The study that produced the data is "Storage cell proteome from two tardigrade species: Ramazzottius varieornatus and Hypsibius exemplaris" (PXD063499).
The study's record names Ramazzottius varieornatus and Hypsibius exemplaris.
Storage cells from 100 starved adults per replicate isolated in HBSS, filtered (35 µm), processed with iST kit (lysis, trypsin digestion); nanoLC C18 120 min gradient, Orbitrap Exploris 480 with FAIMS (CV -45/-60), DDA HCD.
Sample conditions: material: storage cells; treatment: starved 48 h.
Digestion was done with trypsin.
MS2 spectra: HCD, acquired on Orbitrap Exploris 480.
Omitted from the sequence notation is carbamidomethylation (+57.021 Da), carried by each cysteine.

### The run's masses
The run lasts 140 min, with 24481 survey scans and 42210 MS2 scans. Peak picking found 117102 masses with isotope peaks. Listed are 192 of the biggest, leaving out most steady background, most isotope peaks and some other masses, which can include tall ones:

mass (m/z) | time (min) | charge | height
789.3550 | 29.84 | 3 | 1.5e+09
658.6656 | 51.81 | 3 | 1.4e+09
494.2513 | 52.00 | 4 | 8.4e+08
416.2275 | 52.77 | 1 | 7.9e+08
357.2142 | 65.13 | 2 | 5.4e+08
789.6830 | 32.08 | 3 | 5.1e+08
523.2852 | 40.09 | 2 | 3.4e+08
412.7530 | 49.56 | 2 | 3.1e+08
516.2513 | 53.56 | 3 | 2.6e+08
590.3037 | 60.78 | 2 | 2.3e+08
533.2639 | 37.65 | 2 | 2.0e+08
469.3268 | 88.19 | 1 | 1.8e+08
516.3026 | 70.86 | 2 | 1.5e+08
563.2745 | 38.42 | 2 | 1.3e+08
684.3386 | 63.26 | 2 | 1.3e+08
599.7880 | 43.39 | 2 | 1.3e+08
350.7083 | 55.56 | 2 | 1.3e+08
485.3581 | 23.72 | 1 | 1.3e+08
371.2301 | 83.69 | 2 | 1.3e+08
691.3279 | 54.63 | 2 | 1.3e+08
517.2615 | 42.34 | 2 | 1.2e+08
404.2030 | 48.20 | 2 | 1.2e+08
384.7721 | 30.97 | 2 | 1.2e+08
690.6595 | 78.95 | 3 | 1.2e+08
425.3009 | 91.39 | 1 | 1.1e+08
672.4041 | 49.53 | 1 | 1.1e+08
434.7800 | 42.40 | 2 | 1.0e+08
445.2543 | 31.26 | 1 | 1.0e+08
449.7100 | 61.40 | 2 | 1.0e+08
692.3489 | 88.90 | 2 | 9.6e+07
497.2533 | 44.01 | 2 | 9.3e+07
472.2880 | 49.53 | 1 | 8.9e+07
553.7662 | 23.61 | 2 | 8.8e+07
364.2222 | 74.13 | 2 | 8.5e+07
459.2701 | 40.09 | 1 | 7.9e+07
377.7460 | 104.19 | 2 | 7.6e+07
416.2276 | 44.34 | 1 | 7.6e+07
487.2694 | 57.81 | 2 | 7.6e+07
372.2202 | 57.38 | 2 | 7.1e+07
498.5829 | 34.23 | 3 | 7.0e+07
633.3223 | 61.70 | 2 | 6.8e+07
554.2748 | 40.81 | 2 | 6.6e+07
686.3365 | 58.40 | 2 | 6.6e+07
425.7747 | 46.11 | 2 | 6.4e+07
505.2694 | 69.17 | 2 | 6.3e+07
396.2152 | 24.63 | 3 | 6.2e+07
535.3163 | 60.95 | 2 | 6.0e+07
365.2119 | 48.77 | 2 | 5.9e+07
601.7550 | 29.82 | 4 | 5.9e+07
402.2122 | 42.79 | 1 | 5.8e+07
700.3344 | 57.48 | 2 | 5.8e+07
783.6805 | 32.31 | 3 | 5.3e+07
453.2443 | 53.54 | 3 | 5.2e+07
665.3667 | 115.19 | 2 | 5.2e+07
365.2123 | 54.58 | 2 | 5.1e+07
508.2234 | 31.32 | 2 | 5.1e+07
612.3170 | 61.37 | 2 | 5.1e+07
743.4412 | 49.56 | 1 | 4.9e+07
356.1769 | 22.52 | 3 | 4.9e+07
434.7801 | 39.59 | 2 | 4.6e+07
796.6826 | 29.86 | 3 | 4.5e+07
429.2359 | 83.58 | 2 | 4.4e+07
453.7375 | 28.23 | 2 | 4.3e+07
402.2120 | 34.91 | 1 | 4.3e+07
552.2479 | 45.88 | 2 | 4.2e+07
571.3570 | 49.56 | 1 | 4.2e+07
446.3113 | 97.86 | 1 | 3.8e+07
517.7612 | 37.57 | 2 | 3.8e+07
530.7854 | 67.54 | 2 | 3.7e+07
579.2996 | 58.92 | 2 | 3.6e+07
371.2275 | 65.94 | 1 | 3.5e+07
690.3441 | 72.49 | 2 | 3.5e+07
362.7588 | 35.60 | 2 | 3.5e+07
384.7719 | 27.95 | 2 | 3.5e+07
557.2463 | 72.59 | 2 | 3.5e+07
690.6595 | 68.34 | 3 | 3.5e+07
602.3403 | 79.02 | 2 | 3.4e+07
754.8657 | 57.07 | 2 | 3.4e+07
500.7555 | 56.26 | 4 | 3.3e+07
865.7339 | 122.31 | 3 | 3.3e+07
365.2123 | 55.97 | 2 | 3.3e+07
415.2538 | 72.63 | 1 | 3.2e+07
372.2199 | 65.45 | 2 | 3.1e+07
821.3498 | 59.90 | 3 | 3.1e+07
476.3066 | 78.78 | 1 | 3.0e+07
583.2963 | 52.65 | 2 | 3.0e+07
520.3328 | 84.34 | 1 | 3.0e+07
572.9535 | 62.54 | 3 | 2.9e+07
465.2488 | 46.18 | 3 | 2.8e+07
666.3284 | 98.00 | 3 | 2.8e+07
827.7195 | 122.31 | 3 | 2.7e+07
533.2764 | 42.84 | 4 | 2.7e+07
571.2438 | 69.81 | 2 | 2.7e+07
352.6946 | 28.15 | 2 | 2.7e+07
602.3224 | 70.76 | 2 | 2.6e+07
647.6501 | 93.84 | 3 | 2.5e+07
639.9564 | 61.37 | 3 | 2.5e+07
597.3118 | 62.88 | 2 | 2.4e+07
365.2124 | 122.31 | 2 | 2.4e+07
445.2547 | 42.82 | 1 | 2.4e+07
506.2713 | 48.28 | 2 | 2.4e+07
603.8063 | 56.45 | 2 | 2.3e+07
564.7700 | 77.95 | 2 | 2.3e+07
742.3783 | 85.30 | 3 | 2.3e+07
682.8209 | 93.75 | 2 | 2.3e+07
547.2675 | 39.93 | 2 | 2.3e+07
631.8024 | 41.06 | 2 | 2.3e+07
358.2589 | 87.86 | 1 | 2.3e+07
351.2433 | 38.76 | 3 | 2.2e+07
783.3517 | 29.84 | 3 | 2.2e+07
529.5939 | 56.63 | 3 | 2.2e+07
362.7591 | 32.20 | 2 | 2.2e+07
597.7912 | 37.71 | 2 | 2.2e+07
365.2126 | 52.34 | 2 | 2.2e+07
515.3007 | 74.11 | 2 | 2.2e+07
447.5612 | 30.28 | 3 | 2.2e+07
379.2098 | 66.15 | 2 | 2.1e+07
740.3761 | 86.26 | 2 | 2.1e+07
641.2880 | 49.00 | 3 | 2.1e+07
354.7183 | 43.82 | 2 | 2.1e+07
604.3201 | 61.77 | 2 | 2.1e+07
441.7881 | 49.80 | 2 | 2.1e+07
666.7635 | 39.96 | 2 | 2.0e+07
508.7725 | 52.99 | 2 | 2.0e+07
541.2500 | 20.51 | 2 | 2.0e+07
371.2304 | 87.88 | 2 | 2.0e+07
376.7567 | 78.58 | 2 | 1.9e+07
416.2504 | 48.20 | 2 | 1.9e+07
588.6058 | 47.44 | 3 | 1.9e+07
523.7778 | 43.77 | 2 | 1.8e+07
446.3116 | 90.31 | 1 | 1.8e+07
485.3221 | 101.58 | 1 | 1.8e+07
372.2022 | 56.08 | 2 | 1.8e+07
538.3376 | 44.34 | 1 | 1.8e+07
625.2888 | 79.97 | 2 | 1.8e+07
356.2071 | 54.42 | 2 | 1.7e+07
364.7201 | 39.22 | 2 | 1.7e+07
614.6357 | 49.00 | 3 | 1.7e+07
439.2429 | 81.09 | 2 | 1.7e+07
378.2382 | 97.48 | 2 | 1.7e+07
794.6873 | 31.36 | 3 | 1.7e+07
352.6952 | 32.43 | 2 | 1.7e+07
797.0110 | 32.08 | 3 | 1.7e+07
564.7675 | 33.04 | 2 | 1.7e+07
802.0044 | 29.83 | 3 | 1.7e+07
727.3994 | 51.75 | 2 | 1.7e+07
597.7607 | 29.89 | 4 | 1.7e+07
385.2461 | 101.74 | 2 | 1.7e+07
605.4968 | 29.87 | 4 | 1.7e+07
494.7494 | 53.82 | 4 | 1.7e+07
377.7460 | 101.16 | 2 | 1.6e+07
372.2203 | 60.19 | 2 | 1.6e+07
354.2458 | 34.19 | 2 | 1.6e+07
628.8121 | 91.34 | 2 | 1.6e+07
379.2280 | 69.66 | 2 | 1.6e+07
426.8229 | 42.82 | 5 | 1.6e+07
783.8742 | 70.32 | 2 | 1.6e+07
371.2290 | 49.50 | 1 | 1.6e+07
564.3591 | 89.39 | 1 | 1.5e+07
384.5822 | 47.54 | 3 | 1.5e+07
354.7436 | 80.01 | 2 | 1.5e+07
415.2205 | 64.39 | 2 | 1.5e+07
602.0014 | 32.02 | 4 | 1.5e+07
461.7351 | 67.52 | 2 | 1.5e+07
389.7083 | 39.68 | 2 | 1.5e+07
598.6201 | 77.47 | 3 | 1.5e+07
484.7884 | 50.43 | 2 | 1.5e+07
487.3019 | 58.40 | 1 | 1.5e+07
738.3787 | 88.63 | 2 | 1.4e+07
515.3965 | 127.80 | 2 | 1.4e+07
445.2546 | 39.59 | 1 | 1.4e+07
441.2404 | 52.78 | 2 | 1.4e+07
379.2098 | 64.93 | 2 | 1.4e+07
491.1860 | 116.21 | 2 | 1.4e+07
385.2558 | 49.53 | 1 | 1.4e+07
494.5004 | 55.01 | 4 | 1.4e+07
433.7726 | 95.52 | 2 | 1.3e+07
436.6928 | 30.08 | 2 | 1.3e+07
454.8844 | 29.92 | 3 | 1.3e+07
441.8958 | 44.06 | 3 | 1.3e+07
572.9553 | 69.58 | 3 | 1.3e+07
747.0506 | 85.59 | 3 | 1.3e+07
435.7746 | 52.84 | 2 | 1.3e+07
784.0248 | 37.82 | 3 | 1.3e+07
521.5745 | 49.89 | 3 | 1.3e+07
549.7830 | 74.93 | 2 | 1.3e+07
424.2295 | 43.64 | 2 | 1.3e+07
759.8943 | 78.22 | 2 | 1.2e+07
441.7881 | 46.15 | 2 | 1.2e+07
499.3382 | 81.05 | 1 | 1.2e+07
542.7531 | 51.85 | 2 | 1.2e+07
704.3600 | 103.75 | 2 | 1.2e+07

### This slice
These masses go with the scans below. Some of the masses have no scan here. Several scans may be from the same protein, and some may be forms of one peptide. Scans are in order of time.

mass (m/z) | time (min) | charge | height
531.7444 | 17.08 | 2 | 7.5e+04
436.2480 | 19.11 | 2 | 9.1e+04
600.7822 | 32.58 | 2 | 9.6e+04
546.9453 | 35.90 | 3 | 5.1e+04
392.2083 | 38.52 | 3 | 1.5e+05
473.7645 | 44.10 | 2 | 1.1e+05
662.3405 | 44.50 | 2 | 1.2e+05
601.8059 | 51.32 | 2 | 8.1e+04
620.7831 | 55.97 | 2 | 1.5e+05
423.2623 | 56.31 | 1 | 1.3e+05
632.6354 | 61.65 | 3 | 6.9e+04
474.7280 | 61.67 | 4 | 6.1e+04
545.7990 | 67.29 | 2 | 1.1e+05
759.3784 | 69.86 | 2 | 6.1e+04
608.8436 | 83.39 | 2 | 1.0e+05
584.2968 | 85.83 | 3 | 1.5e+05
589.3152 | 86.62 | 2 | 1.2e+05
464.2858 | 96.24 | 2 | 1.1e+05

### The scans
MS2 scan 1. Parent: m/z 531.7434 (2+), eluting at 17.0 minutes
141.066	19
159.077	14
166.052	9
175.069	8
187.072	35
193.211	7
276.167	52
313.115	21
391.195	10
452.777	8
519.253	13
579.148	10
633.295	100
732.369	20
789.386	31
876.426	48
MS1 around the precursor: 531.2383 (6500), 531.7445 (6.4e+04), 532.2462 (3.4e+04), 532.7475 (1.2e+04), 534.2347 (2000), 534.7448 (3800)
Assignments: 276.167 y2, 391.195 y3, 519.253 y4, 633.295 y5, 732.369 y6, 789.386 y7, 876.426 y8, 187.072 b2, 313.115 b4-H2O, 159.077 a2
Candidates, best first:
1) ADSGVNQDTR 99%

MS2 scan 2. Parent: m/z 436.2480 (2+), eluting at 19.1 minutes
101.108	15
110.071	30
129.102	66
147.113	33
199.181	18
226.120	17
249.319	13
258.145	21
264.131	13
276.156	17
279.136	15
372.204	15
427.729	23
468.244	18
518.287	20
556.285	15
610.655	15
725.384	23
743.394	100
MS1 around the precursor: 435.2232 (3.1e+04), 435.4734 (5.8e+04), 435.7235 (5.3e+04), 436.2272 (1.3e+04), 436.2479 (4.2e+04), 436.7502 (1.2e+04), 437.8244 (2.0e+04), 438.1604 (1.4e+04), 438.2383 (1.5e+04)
Assignments: 147.113 y1, 276.156 y2, 743.394 y6, 372.204 y6²⁺, 226.120 b2, 468.244 b4, 725.384 b6, 129.102 y1-H2O, 258.145 y2-H2O, 101.108 a1, 427.729 prec-NH3²⁺
Candidates, best first:
1) KD[Dehydrated]ELKEK 65%
2) KDE[Dehydrated]LKEK 20%

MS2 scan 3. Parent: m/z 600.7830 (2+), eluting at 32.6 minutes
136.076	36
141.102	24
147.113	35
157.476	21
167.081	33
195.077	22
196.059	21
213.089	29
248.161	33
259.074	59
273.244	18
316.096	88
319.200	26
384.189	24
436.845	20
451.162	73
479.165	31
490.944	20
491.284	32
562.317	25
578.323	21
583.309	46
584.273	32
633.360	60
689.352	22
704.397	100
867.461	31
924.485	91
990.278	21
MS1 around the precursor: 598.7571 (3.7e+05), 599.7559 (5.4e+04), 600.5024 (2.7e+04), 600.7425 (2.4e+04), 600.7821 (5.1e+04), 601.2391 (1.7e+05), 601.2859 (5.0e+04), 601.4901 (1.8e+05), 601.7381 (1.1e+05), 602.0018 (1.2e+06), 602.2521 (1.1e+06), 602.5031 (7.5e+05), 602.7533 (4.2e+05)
Assignments: 147.113 y1, 248.161 y2, 319.200 y3, 491.284 y5, 562.317 y6, 633.360 y7, 704.397 y8, 867.461 y9, 924.485 y10, 213.089 b2-CH4SO, 259.074 b2-H2O, 316.096 b3-H2O, 479.165 b4-H2O, 136.076 immonium Y
Candidates, best first:
1) EM[Oxidation]GYAAATAATK 99%

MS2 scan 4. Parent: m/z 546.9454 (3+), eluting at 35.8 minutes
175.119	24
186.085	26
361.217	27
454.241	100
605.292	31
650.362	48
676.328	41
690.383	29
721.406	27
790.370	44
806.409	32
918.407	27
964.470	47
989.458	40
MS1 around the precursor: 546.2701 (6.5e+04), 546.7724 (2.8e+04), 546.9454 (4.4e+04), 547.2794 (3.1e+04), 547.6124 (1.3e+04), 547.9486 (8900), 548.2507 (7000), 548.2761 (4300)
Assignments: 175.119 y1, 361.217 y3, 605.292 y5, 676.328 y6, 790.370 y7, 989.458 y10, 454.241 b4, 650.362 b6, 721.406 b7, 186.085 internal AN
Candidates, best first:
1) RAPEPVAGANAEDVSR 99%

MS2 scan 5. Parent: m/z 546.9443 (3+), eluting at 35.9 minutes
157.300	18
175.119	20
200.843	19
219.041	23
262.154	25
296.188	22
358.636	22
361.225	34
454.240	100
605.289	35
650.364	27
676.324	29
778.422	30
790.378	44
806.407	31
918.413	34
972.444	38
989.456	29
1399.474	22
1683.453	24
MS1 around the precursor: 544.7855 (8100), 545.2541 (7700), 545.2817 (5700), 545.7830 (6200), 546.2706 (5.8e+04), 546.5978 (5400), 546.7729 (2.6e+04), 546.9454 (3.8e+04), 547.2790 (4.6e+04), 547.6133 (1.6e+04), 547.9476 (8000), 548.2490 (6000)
Same precursor as scan 4 and at about the same time. Recurring here: scan 4's b4, b6, y1, y3, y5, y6, y7 and y10.
Assignments: 175.119 y1, 262.154 y2, 361.225 y3, 605.289 y5, 676.324 y6, 790.378 y7, 918.413 y9, 989.456 y10, 454.240 b4, 650.364 b6, 778.422 b8, 972.444 y10-NH3
Candidates, best first:
1) RAPEPVAGANAEDVSR 99%

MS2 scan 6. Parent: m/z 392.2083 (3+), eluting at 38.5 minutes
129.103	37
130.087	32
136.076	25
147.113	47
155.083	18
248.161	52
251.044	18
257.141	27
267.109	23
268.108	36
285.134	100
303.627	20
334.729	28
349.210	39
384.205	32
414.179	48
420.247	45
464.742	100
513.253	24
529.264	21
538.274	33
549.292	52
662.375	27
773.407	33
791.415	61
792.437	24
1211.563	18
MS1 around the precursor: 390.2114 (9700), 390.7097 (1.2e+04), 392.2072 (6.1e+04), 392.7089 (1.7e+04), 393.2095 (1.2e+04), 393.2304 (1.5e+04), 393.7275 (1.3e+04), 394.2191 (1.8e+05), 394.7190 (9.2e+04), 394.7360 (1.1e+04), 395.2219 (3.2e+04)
Assignments: 147.113 y1, 248.161 y2, 349.210 y3, 420.247 y4, 549.292 y5, 662.375 y6, 791.415 y7, 464.742 y8²⁺, 538.274 y9²⁺, 384.205 b3, 513.253 b4, 129.103 y1-H2O, 130.087 y1-NH3, 773.407 y7-H2O, 529.264 y9-H2O²⁺, 257.141 internal FH-CO, 267.109 internal HE, 285.134 internal FH, 414.179 internal FHE
Candidates, best first:
1) VFHELEATTK 99%

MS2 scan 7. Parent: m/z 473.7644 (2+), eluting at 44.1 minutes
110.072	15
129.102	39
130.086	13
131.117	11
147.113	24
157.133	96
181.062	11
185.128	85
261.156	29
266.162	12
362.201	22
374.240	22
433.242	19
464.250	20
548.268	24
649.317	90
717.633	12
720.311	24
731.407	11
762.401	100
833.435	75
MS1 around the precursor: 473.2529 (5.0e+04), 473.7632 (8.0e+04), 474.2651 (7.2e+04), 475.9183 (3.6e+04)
Assignments: 147.113 y1, 261.156 y2, 362.201 y3, 433.242 y4, 548.268 y5, 649.317 y6, 762.401 y7, 833.435 y8, 185.128 b2, 129.102 y1-H2O, 130.086 y1-NH3, 157.133 a2
Candidates, best first:
1) LALTDATNK 99%

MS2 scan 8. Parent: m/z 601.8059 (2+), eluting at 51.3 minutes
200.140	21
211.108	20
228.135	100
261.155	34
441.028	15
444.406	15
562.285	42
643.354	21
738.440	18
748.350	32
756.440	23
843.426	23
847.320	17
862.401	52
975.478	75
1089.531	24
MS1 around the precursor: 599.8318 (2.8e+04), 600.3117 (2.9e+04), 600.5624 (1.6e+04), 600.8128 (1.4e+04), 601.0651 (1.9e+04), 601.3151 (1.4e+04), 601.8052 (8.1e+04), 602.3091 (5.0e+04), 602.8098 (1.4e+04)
Assignments: 261.155 y3, 562.285 y6, 748.350 y8, 862.401 y9, 975.478 y10, 1089.531 y11, 228.135 b2, 211.108 b2-NH3, 200.140 a2
Candidates, best first:
1) INLNDASVDGGK 99%

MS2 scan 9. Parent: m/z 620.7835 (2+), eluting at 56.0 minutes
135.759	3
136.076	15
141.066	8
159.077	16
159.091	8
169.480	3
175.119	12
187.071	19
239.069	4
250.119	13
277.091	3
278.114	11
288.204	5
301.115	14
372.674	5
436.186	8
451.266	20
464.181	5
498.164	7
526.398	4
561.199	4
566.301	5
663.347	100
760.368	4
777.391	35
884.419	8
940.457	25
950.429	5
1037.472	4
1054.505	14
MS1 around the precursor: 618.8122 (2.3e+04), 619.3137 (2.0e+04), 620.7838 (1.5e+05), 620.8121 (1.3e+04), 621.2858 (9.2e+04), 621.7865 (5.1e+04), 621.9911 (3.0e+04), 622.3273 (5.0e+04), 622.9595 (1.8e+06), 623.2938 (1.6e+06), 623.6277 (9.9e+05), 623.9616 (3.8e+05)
Assignments: 175.119 y1, 288.204 y2, 451.266 y3, 566.301 y4, 663.347 y5, 777.391 y6, 940.457 y7, 1054.505 y8, 187.071 b2, 301.115 b3, 464.181 b4, 760.368 y6-NH3, 1037.472 y8-NH3, 561.199 b5-NH3, 159.077 a2, 436.186 a4, 250.119 internal NY-CO, 278.114 internal NY, 136.076 immonium Y
Candidates, best first:
1) GENYNPDYLR 99%

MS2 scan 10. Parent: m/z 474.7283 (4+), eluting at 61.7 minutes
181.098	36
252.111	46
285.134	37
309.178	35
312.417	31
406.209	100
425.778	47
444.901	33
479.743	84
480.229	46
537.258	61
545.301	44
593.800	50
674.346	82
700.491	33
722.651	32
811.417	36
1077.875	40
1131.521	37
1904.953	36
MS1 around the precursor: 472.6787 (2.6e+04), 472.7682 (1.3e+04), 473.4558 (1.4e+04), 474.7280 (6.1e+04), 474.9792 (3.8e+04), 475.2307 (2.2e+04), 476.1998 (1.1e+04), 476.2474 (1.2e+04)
Assignments: 674.346 y5, 811.417 y6, 406.209 y6²⁺, 479.743 y7²⁺, 537.258 y8²⁺, 593.800 y9²⁺, 252.111 b2, 480.229 b4
Candidates, best first:
1) NHLDTEIDFHEEQIR 99%

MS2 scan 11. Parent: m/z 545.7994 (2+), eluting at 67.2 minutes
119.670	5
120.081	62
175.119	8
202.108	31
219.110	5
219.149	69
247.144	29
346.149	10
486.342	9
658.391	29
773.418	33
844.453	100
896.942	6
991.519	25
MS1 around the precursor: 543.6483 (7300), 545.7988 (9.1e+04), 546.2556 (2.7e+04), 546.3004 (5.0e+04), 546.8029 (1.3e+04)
Assignments: 175.119 y1, 486.342 y4, 658.391 y6, 773.418 y7, 844.453 y8, 991.519 y9, 247.144 b2, 219.149 a2, 120.081 immonium F
Candidates, best first:
1) VFADGDVIVR 99%

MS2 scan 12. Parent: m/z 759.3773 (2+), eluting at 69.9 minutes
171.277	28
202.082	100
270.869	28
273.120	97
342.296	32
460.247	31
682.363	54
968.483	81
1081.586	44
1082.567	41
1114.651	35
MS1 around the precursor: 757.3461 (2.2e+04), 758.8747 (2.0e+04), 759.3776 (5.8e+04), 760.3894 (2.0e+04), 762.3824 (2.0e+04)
Assignments: 682.363 y5, 968.483 y8, 1081.586 y9, 202.082 b2, 273.120 b3
Candidates, best first:
1) NSAYLAQSPQFYK at M+1 90%

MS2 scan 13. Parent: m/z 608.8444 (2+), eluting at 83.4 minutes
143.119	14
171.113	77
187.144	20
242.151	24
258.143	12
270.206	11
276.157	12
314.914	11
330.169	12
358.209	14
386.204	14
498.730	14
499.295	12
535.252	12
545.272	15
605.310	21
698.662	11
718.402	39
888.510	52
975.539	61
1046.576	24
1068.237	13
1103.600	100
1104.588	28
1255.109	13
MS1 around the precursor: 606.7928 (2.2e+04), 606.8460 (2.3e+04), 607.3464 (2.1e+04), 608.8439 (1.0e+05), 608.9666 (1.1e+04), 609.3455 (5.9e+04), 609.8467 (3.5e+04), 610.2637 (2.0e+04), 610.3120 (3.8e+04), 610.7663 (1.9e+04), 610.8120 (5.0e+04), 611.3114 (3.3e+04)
Assignments: 276.157 y2, 605.310 y5, 718.402 y6, 888.510 y8, 975.539 y9, 1046.576 y10, 1103.600 y11, 171.113 b2, 242.151 b3, 386.204 b5, 499.295 b6, 258.143 y2-H2O, 143.119 a2, 358.209 a5, 330.169 internal LTD
Candidates, best first:
1) IGASGLLTDIEK 99%

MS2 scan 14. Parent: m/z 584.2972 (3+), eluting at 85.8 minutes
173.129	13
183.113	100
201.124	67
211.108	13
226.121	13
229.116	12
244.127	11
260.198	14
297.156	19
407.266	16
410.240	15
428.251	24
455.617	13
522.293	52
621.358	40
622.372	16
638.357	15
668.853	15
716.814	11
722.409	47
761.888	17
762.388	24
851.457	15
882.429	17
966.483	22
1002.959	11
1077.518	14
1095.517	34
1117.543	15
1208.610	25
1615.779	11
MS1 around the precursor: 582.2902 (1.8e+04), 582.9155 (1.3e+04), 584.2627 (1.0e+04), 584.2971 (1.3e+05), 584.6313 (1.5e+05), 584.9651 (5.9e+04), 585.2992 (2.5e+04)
Assignments: 260.198 y2, 407.266 y3, 522.293 y4, 621.358 y5, 722.409 y6, 851.457 y7, 966.483 y8, 1095.517 y9, 1208.610 y10, 668.853 y11²⁺, 761.888 y13²⁺, 229.116 b2, 1077.518 y9-H2O, 211.108 b2-H2O, 638.357 b6-H2O, 882.429 b8-H2O, 201.124 a2, 244.127 internal DK, 428.251 internal ADKL, 762.388 y13²⁺ 13C
Candidates, best first:
1) EVADKLEDETVDFIK 99%

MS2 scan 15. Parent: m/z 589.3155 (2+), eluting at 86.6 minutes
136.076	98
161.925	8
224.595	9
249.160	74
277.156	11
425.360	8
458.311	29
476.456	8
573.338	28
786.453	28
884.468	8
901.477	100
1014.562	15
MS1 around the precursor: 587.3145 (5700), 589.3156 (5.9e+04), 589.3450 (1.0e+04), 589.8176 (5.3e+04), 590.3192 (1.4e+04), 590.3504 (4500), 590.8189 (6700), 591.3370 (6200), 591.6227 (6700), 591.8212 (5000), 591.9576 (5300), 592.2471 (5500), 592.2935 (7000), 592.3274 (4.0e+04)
Assignments: 458.311 y4, 573.338 y5, 786.453 y7, 901.477 y8, 1014.562 y9, 277.156 b2, 249.160 a2, 136.076 immonium Y
Candidates, best first:
1) YLDNVDGLLR 99%

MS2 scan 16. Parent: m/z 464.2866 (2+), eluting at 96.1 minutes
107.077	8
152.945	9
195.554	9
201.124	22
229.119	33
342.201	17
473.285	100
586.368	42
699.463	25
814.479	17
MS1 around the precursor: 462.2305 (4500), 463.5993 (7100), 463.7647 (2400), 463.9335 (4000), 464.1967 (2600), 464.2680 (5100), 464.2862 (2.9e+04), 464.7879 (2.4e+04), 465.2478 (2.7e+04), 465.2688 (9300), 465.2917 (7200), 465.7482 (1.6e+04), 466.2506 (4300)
Assignments: 473.285 y5, 586.368 y6, 814.479 y8, 229.119 b2, 342.201 b3, 201.124 a2
Candidates, best first:
1) LDLLGLAGR 99%

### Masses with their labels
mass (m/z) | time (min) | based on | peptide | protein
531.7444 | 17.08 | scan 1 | ADSGVNQDTR | Aspartate--tRNA ligase, cytoplasmic (A0A1W0X7D6)
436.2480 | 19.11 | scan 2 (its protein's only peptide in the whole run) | KD[Dehydrated]ELKEK (site uncertain) | 26S proteasome non-ATPase regulatory subunit 1 (A0A1D1W2F1) (rests on one peptide)
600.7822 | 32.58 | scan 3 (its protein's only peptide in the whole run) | EM[Oxidation]GYAAATAATK | Oxaloacetate tautomerase FAHD1, mitochondrial (A0A1W0WGW4) (rests on one peptide)
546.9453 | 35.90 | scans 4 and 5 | RAPEPVAGANAEDVSR | MICOS complex subunit (A0A1W0WQL0)
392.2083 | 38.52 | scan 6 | VFHELEATTK | Uncharacterized protein (A0A1W0WB02)
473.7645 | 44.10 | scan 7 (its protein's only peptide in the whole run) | LALTDATNK | Serine/threonine protein phosphatase 2A regulatory subunit (A0A1W0X2K9) (rests on one peptide)
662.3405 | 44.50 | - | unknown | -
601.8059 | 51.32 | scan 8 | INLNDASVDGGK | Uncharacterized protein (A0A1W0WB02)
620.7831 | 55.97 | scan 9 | GENYNPDYLR | Ganglioside-induced differentiation-associated protein 1 (A0A1W0WPW6)
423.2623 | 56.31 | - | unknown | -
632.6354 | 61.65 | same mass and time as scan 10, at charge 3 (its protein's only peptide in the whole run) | NHLDTEIDFHEEQIR | ATP synthase F1 subunit epsilon (A0A1D1WBA4) (rests on one peptide)
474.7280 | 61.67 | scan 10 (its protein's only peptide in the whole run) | NHLDTEIDFHEEQIR | ATP synthase F1 subunit epsilon (A0A1D1WBA4) (rests on one peptide)
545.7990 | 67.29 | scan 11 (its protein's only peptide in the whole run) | VFADGDVIVR | cAMP-dependent protein kinase regulatory subunit (A0A1W0XAN4) (rests on one peptide)
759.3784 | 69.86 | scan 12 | NSAYLAQSPQFYK at M+1 | Aspartate--tRNA ligase, cytoplasmic (A0A1W0X7D6)
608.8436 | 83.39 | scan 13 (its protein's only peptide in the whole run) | IGASGLLTDIEK | deoxyribose-phosphate aldolase (A0A1W0WYE1) (rests on one peptide)
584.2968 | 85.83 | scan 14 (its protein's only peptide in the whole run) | EVADKLEDETVDFIK | Uncharacterized protein (A0A9X6NC17) (rests on one peptide)
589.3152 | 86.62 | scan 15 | YLDNVDGLLR | Ganglioside-induced differentiation-associated protein 1 (A0A1W0WPW6)
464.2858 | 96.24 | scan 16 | LDLLGLAGR | Ganglioside-induced differentiation-associated protein 1 (A0A1W0WPW6)

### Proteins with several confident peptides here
- Scans 1 and 12: 2 peptides of Aspartate--tRNA ligase, cytoplasmic (BV898_02771, A0A1W0X7D6). These scans cover residues 210-219 and 282-294 of its 541 residues.
- Scans 6 and 8: 2 peptides of Uncharacterized protein (BV898_13342, A0A1W0WB02). These scans cover residues 319-328 and 330-341 of its 760 residues.
- Scans 9, 15 and 16: 3 peptides of Ganglioside-induced differentiation-associated protein 1 (BV898_08645, A0A1W0WPW6). These scans cover residues 51-60, 197-206 and 240-248 of its 284 residues.